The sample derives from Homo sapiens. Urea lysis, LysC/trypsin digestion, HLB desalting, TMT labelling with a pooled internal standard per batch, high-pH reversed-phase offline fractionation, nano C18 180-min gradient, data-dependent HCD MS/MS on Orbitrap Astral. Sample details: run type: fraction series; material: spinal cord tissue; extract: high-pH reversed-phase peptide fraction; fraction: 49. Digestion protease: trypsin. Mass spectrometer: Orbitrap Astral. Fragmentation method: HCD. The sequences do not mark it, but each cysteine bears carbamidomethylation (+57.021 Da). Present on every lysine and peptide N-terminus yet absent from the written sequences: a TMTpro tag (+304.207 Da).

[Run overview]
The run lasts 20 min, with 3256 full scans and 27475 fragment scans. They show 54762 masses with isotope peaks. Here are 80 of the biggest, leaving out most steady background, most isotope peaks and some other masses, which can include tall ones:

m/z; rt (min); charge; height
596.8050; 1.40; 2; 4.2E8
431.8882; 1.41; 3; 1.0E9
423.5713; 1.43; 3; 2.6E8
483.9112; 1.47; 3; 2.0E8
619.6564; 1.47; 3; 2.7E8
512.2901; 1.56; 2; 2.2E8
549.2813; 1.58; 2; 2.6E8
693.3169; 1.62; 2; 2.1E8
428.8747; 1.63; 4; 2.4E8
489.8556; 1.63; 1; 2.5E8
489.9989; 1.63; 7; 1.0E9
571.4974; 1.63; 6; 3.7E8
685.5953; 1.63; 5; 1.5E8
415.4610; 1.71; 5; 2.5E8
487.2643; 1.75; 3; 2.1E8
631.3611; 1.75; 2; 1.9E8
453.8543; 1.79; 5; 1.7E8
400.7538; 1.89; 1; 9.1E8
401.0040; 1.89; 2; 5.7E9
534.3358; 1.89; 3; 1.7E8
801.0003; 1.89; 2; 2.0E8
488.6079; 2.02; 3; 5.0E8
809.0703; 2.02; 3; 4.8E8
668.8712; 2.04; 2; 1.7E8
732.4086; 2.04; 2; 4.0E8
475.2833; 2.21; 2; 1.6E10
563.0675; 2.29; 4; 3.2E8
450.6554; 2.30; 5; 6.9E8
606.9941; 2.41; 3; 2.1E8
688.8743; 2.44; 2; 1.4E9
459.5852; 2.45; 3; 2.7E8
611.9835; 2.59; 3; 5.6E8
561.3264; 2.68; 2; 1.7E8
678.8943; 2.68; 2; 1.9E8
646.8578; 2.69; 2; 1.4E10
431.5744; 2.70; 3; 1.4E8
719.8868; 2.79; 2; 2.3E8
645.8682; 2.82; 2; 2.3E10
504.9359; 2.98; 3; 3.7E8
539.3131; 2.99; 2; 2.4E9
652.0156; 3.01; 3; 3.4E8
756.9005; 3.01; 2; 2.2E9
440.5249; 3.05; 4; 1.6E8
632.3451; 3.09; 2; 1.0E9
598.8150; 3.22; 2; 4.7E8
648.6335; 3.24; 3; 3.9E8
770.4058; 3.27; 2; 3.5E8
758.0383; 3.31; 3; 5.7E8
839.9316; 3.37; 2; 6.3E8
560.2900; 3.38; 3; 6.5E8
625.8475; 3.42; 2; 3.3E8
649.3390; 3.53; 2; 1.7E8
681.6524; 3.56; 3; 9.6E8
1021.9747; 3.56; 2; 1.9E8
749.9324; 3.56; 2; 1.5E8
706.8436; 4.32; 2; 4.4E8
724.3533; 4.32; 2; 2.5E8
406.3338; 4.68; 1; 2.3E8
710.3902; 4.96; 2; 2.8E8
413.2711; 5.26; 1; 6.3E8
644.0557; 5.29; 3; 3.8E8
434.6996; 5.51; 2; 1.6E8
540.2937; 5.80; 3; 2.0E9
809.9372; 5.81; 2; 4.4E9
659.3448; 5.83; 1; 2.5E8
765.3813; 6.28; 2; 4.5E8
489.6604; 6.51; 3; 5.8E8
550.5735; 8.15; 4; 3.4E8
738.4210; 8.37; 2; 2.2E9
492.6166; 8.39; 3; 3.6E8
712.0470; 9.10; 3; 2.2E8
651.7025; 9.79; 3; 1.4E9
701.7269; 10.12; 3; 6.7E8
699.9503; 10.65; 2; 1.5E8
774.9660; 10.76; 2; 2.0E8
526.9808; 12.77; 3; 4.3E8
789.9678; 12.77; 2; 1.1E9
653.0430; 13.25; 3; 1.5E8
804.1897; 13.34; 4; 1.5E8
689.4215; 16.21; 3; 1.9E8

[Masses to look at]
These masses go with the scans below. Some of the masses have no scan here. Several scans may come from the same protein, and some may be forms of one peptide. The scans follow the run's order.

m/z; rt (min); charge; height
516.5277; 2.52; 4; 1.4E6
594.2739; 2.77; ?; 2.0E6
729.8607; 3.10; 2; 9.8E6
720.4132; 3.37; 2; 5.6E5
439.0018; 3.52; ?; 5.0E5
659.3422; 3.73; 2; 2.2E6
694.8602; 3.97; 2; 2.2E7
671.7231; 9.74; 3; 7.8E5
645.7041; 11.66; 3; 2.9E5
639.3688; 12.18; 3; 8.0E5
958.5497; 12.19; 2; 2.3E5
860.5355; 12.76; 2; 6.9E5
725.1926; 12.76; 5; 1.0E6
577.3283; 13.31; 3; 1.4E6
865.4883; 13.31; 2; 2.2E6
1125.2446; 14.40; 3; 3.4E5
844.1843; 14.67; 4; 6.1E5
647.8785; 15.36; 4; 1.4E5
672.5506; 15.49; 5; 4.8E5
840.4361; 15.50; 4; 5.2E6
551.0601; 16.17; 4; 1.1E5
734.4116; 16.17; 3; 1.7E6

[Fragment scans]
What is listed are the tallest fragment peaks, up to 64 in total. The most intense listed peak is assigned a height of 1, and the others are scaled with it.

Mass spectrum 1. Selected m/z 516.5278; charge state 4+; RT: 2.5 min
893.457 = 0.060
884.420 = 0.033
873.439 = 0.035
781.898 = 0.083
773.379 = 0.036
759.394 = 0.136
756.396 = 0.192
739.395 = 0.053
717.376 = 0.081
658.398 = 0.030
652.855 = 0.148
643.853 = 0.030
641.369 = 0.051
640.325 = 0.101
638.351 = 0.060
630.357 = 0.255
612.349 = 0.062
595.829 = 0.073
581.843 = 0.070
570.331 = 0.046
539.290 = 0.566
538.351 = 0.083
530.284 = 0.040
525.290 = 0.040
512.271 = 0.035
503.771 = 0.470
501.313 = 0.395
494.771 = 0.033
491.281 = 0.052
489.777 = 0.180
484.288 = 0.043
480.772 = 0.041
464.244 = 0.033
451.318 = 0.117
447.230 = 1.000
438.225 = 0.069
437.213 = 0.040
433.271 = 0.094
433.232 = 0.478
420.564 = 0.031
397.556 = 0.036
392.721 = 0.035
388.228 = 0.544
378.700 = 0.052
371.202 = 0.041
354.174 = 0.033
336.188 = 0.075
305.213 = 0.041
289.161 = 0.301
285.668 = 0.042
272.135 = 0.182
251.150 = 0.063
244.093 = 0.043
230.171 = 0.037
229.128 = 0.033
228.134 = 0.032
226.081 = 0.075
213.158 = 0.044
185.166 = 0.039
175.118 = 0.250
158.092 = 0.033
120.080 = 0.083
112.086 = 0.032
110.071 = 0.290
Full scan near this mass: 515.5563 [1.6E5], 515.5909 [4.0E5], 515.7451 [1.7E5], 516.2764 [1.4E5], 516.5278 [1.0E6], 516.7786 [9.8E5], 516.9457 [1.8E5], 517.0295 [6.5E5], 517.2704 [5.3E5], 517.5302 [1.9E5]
Peaks accounted for: y1 at 175.118; y2 at 289.161; y3 at 388.228; y4 at 501.313; y5 at 630.357; y6 at 759.394; y7 at 873.439; b1 at 433.271; b2 at 570.331; b2^2 at 285.668; b3 at 641.369; b4 at 756.396; b4^2 at 378.700; b5 at 893.457; b5^2 at 447.230; b6^2 at 503.771; b6^3 at 336.188; b7^2 at 539.290; b8^2 at 595.829; b8^3 at 397.556; b9^2 at 652.855; b10^2 at 717.376; b11^2 at 781.898; y1-17 at 158.092; y2-17 at 272.135; y3-17 at 371.202; y4-17 at 484.288; y5-18 at 612.349; b5-18^2 at 438.225; b6-18^2 at 494.771; b7-18^2 at 530.284; b9-18^2 at 643.853; b11-17^2 at 773.379; precursor-17^4 at 512.271; IV-28 internal at 185.166; IV internal at 213.158; NE-18 internal at 226.081; LN internal at 228.134; NE internal at 244.093; HL internal at 251.150; ADHL internal at 437.213; imm. H at 110.071; imm. R-17 at 112.086; tag ion at 305.213
Putative peptide: QHADHLALNEEIVNR (prob. 0.99)
Protein: a variant or close relative of Microtubule-actin cross-linking factor 1, isoforms 1/2/3/4/5 (MACF1, Q9UPN3)

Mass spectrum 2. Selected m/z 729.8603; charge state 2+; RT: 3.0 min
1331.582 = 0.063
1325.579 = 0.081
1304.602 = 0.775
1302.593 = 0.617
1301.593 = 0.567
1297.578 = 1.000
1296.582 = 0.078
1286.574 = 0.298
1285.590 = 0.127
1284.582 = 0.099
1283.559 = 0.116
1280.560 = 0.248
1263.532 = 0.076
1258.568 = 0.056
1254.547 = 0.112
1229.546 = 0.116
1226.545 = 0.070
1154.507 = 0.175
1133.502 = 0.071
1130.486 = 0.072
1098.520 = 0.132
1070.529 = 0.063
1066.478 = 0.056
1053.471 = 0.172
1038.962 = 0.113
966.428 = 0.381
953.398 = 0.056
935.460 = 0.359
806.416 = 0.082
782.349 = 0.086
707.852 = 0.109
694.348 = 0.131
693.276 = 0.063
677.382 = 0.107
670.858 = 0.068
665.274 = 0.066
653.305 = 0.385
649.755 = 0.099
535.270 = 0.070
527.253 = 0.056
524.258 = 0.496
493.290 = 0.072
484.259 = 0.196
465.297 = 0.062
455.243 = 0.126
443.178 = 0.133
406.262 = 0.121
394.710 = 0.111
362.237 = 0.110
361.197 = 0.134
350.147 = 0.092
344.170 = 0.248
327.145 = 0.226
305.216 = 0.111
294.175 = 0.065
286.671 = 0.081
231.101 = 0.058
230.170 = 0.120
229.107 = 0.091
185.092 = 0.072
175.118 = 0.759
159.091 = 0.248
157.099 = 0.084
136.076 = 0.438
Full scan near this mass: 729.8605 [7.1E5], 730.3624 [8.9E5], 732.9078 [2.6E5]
Peaks accounted for: y1 at 175.118; y2 at 361.197; y3 at 524.258; y4 at 653.305; y5 at 782.349; y7 at 966.428; y8 at 1053.471; b1 at 406.262; b2 at 493.290; b4 at 677.382; b5 at 806.416; b6 at 935.460; b7 at 1098.520; b8 at 1284.582; y2-17 at 344.170; a2 at 465.297; a7 at 1070.529; PSEE internal at 443.178; imm. Y at 136.076; imm. W at 159.091; tag ion at 305.216; b8 13C at 1285.590
Putative peptide: TSPSEEYWR (prob. 0.99)
Protein: Sodium- and chloride-dependent glycine transporter 1 (SLC6A9, P48067)

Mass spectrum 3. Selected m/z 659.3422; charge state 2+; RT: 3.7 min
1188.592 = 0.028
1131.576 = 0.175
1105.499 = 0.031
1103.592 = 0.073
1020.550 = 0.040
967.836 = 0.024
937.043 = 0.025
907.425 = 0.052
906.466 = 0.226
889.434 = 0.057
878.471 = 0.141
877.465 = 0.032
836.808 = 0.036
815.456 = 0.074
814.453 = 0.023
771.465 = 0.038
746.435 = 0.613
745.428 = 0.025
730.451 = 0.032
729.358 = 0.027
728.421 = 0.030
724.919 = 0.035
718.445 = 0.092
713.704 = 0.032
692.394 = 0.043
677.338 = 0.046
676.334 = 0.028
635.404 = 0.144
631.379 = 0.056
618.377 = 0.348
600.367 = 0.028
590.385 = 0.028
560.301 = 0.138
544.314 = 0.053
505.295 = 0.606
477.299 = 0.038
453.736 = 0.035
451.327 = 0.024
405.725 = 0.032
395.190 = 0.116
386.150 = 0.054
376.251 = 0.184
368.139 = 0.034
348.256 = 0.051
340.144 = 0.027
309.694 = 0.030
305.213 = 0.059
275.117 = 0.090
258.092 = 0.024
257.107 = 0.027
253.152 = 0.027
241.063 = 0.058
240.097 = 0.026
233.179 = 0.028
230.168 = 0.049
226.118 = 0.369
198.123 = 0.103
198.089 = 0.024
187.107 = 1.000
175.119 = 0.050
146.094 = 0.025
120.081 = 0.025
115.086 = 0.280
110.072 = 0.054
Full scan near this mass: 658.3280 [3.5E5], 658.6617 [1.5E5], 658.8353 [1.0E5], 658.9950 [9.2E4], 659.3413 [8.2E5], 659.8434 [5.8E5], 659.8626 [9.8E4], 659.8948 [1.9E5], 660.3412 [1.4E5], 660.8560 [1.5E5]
Peaks accounted for: y2 at 187.107; b1 at 376.251; b2 at 505.295; b3 at 618.377; b4 at 746.435; b5 at 906.466; b7 at 1131.576; y4-17 at 395.190; b3-18 at 600.367; b4-18 at 728.421; b5-17 at 889.434; a1 at 348.256; a2 at 477.299; a3 at 590.385; a4 at 718.445; a5 at 878.471; PQ-28 internal at 198.123; PQ internal at 226.118; CP internal at 258.092; QCP internal at 386.150; tag ion at 305.213
Putative peptide: AELQCPQPA (prob. 0.99)
Protein: Complement C3 (C3, P01024)

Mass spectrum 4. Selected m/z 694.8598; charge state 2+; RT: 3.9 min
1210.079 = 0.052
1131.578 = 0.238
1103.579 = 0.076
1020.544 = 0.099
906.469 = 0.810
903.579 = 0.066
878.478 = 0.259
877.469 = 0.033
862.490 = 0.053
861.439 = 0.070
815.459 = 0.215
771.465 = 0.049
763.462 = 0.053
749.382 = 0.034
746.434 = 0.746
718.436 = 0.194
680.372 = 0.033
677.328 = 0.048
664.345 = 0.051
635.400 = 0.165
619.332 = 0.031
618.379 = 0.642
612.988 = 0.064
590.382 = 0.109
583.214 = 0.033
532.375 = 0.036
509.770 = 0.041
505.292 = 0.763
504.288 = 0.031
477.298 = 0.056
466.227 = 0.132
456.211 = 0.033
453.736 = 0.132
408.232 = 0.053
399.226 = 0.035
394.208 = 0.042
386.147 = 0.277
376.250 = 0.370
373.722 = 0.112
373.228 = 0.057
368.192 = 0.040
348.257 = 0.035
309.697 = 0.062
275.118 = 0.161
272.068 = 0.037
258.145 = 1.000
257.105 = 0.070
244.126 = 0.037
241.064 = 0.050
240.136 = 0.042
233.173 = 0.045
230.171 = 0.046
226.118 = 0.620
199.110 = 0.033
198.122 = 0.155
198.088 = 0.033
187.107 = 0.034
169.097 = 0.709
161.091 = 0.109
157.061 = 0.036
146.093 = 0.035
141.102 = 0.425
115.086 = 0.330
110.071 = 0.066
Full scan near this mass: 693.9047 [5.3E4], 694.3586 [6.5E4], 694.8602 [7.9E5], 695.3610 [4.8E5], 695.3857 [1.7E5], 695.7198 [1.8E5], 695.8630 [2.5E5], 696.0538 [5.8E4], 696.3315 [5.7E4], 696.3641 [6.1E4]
Relative to scan 3, this peptide measures about 71.04 Da heavier. The peaks in common include scan 3's b1, b2, b3, b4, b5 and b7. Moved by the same mass: that scan's y2 to 258.145 (y3 here).
Peaks accounted for: y2 at 161.091; y3 at 258.145; b1 at 376.250; b2 at 505.292; b3 at 618.379; b4 at 746.434; b5 at 906.469; b7 at 1131.578; y4-18 at 368.192; y5-17 at 466.227; a1 at 348.257; a2 at 477.298; a3 at 590.382; a4 at 718.436; a7 at 1103.579; PA-28 internal at 141.102; PA internal at 169.097; PQ-28 internal at 198.122; PQ internal at 226.118; QCP internal at 386.147; PQPA internal at 394.208
Putative peptide: AELQCPQPAA (prob. 0.99)
Protein: Complement C3 (C3, P01024)

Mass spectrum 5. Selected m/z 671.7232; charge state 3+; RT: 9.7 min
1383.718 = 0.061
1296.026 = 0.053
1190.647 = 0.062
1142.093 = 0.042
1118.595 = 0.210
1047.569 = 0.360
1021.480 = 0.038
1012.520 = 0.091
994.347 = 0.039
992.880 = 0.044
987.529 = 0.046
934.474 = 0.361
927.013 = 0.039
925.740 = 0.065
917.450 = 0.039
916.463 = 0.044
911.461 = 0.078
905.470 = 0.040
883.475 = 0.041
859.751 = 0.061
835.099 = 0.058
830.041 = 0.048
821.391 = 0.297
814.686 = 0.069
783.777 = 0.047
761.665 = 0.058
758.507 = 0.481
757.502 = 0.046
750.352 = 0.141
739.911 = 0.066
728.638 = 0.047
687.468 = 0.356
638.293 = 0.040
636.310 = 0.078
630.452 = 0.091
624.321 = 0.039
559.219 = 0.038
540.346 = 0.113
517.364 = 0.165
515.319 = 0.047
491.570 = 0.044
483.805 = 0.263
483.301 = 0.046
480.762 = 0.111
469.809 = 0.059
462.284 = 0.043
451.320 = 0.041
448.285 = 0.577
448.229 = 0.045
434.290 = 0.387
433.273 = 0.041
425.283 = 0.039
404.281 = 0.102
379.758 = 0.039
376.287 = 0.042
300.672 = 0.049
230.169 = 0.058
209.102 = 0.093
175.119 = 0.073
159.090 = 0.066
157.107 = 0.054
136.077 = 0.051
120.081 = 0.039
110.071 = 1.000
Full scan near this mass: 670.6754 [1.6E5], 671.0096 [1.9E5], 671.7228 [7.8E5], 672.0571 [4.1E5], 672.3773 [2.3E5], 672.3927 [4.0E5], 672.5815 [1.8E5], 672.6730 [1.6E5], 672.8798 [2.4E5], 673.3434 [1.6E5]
Peaks accounted for: y1 at 175.119; y6 at 636.310; y7 at 750.352; y8 at 821.391; y9 at 934.474; y10 at 1047.569; y11 at 1118.595; y14 at 1383.718; b1 at 404.281; b2 at 517.364; b3 at 630.452; b4 at 687.468; b5 at 758.507; b6^2 at 448.285; b7^2 at 483.805; b8^2 at 540.346; y1-18 at 157.107; y9-18 at 916.463; y9-17 at 917.450; a1 at 376.287; AH internal at 209.102; imm. H at 110.071
Putative peptide: VLLGAHALLANGSVMSR (prob. 0.99)
Protein: Translation initiation factor eIF2B subunit delta (EIF2B4, Q9UI10)

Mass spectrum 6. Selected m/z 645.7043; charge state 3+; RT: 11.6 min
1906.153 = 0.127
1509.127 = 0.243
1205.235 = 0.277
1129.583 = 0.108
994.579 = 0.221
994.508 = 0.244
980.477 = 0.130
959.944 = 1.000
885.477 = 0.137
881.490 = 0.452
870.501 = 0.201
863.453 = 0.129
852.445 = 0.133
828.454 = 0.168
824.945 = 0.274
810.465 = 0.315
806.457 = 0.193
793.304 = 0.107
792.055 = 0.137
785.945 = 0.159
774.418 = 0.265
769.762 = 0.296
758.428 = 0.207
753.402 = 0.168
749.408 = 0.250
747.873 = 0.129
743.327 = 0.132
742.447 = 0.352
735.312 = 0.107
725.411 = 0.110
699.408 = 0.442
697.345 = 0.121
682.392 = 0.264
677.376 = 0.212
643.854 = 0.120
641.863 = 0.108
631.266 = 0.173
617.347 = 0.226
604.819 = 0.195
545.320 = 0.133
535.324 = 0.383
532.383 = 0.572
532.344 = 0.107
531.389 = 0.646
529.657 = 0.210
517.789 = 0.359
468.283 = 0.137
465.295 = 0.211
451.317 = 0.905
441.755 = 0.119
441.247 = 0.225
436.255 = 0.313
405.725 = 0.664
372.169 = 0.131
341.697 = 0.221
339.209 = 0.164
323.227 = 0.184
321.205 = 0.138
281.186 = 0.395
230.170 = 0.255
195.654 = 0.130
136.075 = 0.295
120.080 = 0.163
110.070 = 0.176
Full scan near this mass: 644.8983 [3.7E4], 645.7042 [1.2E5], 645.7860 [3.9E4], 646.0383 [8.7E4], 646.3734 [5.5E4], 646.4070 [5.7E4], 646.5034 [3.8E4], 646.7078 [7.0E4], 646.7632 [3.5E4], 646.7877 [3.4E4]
Peaks accounted for: y1 at 451.317; y3 at 742.447; y4 at 870.501; b1 at 436.255; b2 at 535.324; b3 at 682.392; b5 at 881.490; b6 at 994.579; y3-17 at 725.411; imm. F at 120.080; imm. Y at 136.075
Putative peptide: MVFQALAQYQK (prob. 0.99)
Protein: Complement C3 (C3, P01024)

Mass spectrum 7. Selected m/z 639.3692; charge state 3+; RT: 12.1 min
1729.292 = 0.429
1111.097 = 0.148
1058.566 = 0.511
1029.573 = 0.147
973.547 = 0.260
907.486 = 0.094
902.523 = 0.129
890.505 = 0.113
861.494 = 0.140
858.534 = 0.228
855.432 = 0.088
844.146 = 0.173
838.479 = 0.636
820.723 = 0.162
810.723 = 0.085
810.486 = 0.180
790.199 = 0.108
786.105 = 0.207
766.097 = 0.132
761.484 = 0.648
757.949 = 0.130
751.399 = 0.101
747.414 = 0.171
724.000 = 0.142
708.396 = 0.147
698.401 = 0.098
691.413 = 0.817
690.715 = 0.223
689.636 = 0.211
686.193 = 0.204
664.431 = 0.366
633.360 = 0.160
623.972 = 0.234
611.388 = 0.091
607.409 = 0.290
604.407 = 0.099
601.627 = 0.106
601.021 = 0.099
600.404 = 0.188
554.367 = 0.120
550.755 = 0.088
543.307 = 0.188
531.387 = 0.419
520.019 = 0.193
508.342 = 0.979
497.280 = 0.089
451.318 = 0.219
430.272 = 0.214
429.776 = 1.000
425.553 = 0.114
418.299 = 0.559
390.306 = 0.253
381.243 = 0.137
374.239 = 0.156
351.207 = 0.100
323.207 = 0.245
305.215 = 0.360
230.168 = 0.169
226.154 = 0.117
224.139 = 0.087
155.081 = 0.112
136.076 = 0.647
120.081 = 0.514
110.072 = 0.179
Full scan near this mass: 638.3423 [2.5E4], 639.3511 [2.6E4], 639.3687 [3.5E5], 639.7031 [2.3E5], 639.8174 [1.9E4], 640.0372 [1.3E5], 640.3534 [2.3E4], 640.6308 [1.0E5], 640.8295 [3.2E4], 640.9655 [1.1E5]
Peaks accounted for: y1 at 451.318; y2 at 508.342; y3 at 607.409; y4 at 664.431; y5 at 761.484; y5^2 at 381.243; y6 at 858.534; y6^2 at 429.776; b1 at 418.299; b2 at 531.387; b3 at 691.413; b4 at 838.479; b6 at 1058.566; a1 at 390.306; a4 at 810.486; precursor-18^3 at 633.360; GP internal at 155.081; imm. F at 120.081; imm. Y at 136.076; tag ion at 305.215
Putative peptide: ILCFYGPPGVGK (prob. 0.99)
Protein: Lon protease homolog, mitochondrial (LONP1, P36776)

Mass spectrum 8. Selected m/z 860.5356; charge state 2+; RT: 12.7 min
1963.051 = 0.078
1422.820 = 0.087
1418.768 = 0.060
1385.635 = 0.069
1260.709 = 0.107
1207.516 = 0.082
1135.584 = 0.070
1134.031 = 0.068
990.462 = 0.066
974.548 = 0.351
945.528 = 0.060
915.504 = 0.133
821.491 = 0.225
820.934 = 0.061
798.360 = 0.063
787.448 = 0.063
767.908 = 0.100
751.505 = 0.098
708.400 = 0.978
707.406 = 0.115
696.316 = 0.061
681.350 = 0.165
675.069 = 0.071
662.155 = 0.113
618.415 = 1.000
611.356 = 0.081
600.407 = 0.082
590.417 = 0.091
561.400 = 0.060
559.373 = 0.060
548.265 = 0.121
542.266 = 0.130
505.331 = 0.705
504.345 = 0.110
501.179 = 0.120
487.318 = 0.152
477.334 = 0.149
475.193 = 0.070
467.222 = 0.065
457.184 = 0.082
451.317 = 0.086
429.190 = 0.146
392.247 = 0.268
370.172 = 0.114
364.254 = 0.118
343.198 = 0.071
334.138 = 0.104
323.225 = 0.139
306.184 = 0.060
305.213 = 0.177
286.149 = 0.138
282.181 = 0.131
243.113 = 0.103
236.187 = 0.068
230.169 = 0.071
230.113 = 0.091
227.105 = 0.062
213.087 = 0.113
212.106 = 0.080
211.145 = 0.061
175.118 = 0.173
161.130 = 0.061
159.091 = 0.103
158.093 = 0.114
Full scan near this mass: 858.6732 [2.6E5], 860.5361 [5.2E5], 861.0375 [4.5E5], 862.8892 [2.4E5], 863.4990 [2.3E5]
Peaks accounted for: y1 at 451.317; y2 at 611.356; y3 at 708.400; y4 at 821.491; b1 at 392.247; b2 at 505.331; b3 at 618.415; b2-18 at 487.318; b3-18 at 600.407; a1 at 364.254; a2 at 477.334; a3 at 590.417; IP internal at 211.145; PLA internal at 282.181; tag ion at 305.213
Putative peptide: SIIPLALPCK (prob. 0.99)
Protein: Tensin-1 (TNS1, Q9HBL0)

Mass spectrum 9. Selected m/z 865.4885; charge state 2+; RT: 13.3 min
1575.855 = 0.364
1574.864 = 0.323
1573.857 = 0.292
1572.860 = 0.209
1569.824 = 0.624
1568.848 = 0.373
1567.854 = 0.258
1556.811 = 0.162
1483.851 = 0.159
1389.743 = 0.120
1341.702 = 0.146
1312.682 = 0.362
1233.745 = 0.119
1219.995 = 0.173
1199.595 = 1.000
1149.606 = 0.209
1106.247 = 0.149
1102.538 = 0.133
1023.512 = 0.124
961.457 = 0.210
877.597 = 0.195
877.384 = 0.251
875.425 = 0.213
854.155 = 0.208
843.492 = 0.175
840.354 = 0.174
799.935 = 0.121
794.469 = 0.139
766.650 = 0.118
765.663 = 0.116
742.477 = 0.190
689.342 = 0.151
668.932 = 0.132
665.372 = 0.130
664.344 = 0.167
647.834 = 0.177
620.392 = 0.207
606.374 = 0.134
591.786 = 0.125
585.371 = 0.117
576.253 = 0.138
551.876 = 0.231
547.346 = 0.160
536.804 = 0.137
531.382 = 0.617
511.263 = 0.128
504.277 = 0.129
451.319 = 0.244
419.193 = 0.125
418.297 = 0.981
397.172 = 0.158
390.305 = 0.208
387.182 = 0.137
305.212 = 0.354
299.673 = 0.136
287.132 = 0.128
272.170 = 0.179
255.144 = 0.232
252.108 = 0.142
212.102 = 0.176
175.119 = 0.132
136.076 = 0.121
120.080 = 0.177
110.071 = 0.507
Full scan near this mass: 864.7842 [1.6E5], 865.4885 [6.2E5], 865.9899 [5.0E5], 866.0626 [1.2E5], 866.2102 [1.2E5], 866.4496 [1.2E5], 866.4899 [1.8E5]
Peaks accounted for: y1 at 175.119; y2 at 272.170; y5 at 576.253; y6 at 689.342; y7 at 875.425; y9 at 1102.538; y10 at 1199.595; y11 at 1312.682; b1 at 418.297; b2 at 531.382; b4 at 742.477; y2-17 at 255.144; y10-17^2 at 591.786; y11-18^2 at 647.834; a1 at 390.305; PNIW internal at 511.263; tag ion at 305.212
Putative peptide: ILPNIWLGSCPR (prob. 0.99)
Protein: Laforin (EPM2A, O95278)

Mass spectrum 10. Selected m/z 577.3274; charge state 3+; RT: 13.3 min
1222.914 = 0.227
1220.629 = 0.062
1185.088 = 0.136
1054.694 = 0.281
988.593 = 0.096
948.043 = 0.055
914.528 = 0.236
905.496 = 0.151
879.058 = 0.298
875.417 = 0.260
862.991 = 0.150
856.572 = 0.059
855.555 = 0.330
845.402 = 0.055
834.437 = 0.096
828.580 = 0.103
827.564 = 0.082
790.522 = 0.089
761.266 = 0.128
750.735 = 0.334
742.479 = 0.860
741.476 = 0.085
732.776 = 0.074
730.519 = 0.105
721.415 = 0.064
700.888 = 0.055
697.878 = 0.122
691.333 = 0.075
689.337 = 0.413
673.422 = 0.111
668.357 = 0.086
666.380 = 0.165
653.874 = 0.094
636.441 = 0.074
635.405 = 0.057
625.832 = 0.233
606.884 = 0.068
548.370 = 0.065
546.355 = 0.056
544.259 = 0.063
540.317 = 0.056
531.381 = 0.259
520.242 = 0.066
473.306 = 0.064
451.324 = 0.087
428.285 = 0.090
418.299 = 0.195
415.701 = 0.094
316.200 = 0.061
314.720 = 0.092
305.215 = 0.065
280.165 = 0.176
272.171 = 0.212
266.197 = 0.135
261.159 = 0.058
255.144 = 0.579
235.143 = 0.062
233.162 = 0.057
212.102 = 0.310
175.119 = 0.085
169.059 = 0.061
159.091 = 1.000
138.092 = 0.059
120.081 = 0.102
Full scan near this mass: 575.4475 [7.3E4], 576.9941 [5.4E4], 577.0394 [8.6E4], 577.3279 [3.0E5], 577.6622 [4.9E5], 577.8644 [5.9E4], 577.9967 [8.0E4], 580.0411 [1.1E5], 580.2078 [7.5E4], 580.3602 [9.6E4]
Same neutral mass as scan 9, at another charge and at about the same time. Shared peaks include scan 9's b1, b2, b4, y1, y2, y6 and y7.
Peaks accounted for: y1 at 175.119; y2 at 272.171; y6 at 689.337; y7 at 875.417; b1 at 418.299; b2 at 531.381; b4 at 742.479; b5 at 855.555; y2-17 at 255.144; a5 at 827.564; PN internal at 212.102; imm. W at 159.091; tag ion at 305.215
Putative peptide: ILPNIWLGSCPR (prob. 0.99)
Protein: Laforin (EPM2A, O95278)

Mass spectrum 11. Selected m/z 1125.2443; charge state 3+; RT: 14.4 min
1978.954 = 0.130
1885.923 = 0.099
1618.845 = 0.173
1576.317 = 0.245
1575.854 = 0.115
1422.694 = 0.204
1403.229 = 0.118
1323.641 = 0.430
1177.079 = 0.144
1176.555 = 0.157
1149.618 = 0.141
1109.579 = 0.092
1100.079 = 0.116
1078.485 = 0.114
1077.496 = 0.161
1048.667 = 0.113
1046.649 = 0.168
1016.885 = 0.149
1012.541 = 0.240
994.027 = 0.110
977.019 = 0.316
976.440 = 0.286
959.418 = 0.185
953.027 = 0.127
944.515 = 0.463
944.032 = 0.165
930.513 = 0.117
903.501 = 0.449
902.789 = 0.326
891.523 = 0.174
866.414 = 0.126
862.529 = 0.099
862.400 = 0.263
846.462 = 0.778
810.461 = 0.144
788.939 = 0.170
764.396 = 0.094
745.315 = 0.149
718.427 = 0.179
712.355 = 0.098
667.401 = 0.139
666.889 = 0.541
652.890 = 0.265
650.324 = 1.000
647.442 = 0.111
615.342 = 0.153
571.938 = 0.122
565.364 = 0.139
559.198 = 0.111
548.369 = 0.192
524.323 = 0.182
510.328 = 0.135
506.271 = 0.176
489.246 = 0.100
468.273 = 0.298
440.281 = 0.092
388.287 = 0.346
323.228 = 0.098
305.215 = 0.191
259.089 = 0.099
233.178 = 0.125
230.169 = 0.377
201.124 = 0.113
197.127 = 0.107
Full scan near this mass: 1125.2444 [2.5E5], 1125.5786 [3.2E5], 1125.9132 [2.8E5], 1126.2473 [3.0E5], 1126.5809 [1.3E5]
Peaks accounted for: y4 at 506.271; y6 at 650.324; y8 at 862.400; y9 at 976.440; y10 at 1077.496; y11 at 1176.555; y12 at 1323.641; y13 at 1422.694; b1 at 468.273; b2 at 615.342; b3^2 at 524.323; b6^2 at 666.889; b8^2 at 788.939; b9^2 at 846.462; y4-17 at 489.246; y9-17 at 959.418; y19-17^2 at 1078.485; a1 at 440.281; VT internal at 201.124; tag ion at 305.215
Putative peptide: YFKPGMPFDLM(ox)VFVTNPDGSPAYR (prob. 0.99)
Protein: Complement C3 (C3, P01024)

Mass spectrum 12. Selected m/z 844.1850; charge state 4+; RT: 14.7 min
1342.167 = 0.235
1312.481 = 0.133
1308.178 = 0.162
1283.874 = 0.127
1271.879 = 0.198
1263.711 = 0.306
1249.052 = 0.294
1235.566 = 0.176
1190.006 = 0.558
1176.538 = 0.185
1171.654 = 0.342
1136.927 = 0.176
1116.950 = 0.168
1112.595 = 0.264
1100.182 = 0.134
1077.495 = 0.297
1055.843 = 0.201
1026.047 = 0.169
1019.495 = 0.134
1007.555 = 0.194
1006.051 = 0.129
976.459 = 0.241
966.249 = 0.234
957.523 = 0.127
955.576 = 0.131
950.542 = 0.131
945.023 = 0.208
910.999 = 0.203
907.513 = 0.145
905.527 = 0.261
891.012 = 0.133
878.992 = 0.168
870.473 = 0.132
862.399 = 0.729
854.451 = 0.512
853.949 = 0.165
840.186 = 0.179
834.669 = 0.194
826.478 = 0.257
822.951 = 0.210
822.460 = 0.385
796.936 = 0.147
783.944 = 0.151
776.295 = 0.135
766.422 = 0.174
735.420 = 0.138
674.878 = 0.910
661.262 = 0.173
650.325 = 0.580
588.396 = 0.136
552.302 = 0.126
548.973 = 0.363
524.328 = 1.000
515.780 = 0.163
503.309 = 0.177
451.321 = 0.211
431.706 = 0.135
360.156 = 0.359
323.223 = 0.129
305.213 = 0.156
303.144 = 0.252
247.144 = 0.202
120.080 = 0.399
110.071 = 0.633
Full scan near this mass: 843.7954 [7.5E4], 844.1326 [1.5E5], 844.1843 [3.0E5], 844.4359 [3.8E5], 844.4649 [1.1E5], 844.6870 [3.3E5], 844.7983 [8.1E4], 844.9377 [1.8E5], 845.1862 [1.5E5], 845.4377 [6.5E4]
Same neutral mass as scan 11, at another charge and at about the same time. A modification may sit on another residue here, which would move the fragments between the two sites. The peaks in common include that scan's b3^2, y6, y8, y9 and y10.
Peaks accounted for: y6 at 650.325; y8 at 862.399; y8^2 at 431.706; y9 at 976.459; y10 at 1077.495; b3^2 at 524.328; b6^2 at 674.878; b8^2 at 796.936; b9^2 at 854.451; b10^2 at 910.999; b12^2 at 1026.047; PFD internal at 360.156; PGM(ox)PFD internal at 661.262; imm. F at 120.080; tag ion at 305.213
Putative peptide: YFKPGM(ox)PFDLMVFVTNPDGSPAYR (prob. 0.90)
Protein: Complement C3 (C3, P01024)

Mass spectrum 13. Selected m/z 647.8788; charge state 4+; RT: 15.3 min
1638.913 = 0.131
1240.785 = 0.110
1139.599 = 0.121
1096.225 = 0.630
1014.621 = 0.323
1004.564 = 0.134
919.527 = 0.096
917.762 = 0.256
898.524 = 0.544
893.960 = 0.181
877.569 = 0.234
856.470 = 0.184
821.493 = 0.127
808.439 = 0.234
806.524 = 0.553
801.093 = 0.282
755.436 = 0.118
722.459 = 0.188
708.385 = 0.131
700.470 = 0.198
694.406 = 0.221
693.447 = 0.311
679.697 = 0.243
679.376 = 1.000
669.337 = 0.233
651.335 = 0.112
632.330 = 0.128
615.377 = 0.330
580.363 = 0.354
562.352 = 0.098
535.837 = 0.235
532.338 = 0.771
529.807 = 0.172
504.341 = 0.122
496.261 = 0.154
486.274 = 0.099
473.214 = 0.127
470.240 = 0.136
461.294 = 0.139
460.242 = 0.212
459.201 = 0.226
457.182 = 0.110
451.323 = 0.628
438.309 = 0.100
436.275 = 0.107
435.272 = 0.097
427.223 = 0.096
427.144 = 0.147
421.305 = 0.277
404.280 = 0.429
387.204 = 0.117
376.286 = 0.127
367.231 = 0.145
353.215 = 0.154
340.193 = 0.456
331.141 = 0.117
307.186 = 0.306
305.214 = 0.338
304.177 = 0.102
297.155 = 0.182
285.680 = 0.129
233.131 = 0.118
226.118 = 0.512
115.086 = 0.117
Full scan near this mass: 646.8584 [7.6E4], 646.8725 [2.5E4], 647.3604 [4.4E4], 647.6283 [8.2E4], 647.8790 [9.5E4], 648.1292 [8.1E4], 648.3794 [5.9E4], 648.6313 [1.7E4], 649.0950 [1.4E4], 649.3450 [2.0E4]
Peaks accounted for: y1 at 451.323; y2 at 580.363; y3 at 693.447; y4 at 806.524; y5 at 877.569; y6 at 1014.621; y8 at 1240.785; y13^2 at 898.524; b1 at 404.280; b2 at 532.338; b3 at 679.376; b15^2 at 1004.564; y2-18 at 562.352; b3-64 at 615.377; a1 at 376.286; a2 at 504.341; PQA internal at 297.155; AVC internal at 331.141; CLL internal at 387.204; LLHA internal at 435.272; QAVC internal at 459.201; VCLL internal at 486.274; PQAVCL internal at 669.337; tag ion at 305.214
Putative peptide: VQM(ox)LPQAVCLLHALLEK selected as M+1 (prob. 0.99)
Protein: Laforin (EPM2A, O95278)

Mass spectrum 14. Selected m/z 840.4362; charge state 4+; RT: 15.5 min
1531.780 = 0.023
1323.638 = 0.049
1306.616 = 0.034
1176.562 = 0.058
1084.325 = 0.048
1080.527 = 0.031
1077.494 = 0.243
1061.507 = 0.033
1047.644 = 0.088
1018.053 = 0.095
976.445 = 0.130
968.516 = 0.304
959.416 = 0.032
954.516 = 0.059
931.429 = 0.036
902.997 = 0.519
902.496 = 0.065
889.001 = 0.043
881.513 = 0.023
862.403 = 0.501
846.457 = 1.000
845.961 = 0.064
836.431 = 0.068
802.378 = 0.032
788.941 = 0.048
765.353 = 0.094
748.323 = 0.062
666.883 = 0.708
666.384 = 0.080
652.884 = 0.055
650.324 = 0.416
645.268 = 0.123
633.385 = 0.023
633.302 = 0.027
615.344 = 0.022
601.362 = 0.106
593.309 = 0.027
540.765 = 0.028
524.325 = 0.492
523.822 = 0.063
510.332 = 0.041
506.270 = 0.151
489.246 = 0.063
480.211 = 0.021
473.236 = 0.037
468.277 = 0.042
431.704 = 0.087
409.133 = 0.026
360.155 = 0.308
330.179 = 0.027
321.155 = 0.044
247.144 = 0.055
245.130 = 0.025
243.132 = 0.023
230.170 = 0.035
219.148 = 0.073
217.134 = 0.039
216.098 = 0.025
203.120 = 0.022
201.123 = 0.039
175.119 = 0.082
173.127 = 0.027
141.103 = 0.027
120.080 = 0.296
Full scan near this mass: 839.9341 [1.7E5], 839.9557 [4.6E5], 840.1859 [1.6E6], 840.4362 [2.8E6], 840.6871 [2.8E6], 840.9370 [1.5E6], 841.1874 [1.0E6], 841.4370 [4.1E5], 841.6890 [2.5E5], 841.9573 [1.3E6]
Peaks accounted for: y1 at 175.119; y4 at 506.270; y6 at 650.324; y7 at 765.353; y8 at 862.403; y8^2 at 431.704; y9 at 976.445; y10 at 1077.494; y11 at 1176.562; y12 at 1323.638; b1 at 468.277; b2 at 615.344; b3 at 1047.644; b3^2 at 524.325; b5^2 at 601.362; b6^2 at 666.883; b8^2 at 788.941; b9^2 at 846.457; b10^2 at 902.997; b11^2 at 968.516; b12^2 at 1018.053; y2-17 at 321.155; y4-17 at 489.246; y6-17 at 633.302; y7-17 at 748.323; y9-17 at 959.416; y9-17^2 at 480.211; VT-28 internal at 173.127; VT internal at 201.123; TN internal at 216.098; PF-28 internal at 217.134; VF-28 internal at 219.148; PF internal at 245.130; VF internal at 247.144; PFD internal at 360.155; PFDL internal at 473.236; PGMPFD internal at 645.268; imm. F at 120.080
Putative peptide: YFKPGMPFDLMVFVTNPDGSPAYR selected as M+1 (prob. 0.99)
Protein: Complement C3 (C3, P01024)

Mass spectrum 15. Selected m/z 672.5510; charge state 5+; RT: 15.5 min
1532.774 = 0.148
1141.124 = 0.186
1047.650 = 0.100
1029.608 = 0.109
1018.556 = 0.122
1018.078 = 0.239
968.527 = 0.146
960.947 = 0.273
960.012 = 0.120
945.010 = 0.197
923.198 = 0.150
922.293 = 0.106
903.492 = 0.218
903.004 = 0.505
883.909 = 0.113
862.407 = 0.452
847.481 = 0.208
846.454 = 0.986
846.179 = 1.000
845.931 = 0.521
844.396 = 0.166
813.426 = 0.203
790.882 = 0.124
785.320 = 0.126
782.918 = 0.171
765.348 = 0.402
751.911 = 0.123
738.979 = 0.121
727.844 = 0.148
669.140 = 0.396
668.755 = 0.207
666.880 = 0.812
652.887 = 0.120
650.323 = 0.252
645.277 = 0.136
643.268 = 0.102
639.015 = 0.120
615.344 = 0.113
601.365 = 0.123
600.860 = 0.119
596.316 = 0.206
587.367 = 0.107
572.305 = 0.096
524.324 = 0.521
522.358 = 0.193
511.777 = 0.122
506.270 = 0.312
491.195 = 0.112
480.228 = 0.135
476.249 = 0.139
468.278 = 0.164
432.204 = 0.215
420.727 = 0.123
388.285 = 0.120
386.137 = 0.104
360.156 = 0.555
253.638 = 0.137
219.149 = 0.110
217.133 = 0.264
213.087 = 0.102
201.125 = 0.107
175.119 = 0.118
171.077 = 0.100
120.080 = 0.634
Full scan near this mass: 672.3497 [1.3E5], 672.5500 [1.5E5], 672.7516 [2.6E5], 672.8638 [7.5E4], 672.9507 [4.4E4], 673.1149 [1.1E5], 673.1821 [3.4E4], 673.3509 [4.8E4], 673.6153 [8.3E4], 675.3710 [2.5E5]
Peaks accounted for: y1 at 175.119; y4 at 506.270; y4^2 at 253.638; y6 at 650.323; y7 at 765.348; y8 at 862.407; b1 at 468.278; b2 at 615.344; b3 at 1047.650; b3^2 at 524.324; b5^2 at 601.365; b6^2 at 666.880; b9^2 at 846.454; b10^2 at 903.004; b11^2 at 968.527; b14^2 at 1141.124; y8-18 at 844.396; b11-17^2 at 960.012; precursor-18^5 at 668.755; PD internal at 213.087; PFD internal at 360.156; MPFD internal at 491.195; imm. F at 120.080
Putative peptide: YFKPGMPFDLMVFVTNPDGSPAYR selected as M+1 (prob. 0.99)
Protein: Complement C3 (C3, P01024)

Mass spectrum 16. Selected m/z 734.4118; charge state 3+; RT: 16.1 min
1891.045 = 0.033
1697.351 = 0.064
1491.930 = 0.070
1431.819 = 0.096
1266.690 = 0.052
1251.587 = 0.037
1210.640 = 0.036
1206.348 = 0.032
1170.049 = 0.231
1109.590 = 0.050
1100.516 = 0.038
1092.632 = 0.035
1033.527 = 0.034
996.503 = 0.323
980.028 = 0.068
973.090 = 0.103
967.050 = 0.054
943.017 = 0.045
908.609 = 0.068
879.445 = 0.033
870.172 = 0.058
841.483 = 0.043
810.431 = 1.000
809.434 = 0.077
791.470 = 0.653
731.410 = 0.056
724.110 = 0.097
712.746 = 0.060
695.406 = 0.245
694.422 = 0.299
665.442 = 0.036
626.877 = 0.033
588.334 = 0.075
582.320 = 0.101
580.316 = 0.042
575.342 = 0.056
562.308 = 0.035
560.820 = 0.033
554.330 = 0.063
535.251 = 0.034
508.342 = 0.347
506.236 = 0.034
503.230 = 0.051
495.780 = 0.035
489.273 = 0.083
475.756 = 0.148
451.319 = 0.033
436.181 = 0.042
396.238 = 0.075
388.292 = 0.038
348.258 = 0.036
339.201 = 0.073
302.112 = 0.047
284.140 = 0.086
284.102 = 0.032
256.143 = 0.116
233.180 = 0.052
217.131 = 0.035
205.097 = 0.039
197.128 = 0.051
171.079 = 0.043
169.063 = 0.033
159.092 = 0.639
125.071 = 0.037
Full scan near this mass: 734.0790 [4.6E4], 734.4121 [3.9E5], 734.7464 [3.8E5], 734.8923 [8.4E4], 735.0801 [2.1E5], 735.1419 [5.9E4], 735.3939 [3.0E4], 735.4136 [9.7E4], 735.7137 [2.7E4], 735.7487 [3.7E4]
Peaks accounted for: y1 at 451.319; y2 at 508.342; y3 at 694.422; y4 at 791.470; y4^2 at 396.238; y7 at 1092.632; b2 at 582.320; b3 at 695.406; b4 at 810.431; b5 at 996.503; b6 at 1109.590; b7 at 1210.640; y3-17^2 at 339.201; a2 at 554.330; PW-28 internal at 256.143; PW internal at 284.140; DW internal at 302.112; imm. W at 159.092
Putative peptide: NYLDWLTSIPWGK (prob. 0.99)
Protein: Lon protease homolog, mitochondrial (LONP1, P36776)

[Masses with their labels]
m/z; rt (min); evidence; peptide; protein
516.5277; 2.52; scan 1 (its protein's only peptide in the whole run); QHADHLALNEEIVNR; a variant or close relative of MACF1 (rests on one peptide)
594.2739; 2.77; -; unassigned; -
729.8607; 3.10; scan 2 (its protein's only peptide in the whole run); TSPSEEYWR; SLC6A9 (rests on one peptide)
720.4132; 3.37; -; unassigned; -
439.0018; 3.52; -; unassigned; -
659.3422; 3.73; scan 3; AELQCPQPA; C3
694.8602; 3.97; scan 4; AELQCPQPAA; C3
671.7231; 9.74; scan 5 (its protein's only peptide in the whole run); VLLGAHALLANGSVMSR; EIF2B4 (rests on one peptide)
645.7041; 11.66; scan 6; MVFQALAQYQK; C3
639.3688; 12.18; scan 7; ILCFYGPPGVGK; LONP1
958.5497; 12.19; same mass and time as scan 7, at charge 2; ILCFYGPPGVGK; LONP1
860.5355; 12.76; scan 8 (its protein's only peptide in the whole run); SIIPLALPCK; TNS1 (rests on one peptide)
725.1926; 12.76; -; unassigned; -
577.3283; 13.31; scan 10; ILPNIWLGSCPR; EPM2A
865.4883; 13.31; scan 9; ILPNIWLGSCPR; EPM2A
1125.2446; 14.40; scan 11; YFKPGMPFDLM(ox)VFVTNPDGSPAYR; C3
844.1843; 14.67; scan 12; YFKPGM(ox)PFDLMVFVTNPDGSPAYR; C3
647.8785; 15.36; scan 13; VQM(ox)LPQAVCLLHALLEK selected as M+1; EPM2A
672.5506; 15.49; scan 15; YFKPGMPFDLMVFVTNPDGSPAYR selected as M+1; C3
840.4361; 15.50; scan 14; YFKPGMPFDLMVFVTNPDGSPAYR selected as M+1; C3
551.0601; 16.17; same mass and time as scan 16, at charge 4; NYLDWLTSIPWGK; LONP1
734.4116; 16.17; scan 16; NYLDWLTSIPWGK; LONP1

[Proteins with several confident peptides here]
- Scans 3, 4, 6, 11, 12, 14 and 15: 4 peptides of Complement C3 (C3, P01024). These scans cover residues 363-386, 658-667 and 1274-1284 of its 1663 residues.
- Scans 7 and 16: 2 peptides of Lon protease homolog, mitochondrial (LONP1, P36776). These scans cover residues 460-472 and 518-529 of its 959 residues.
- Scans 9, 10 and 13: 2 peptides of Laforin (EPM2A, O95278). These scans cover residues 160-171 and 242-258 of its 331 residues.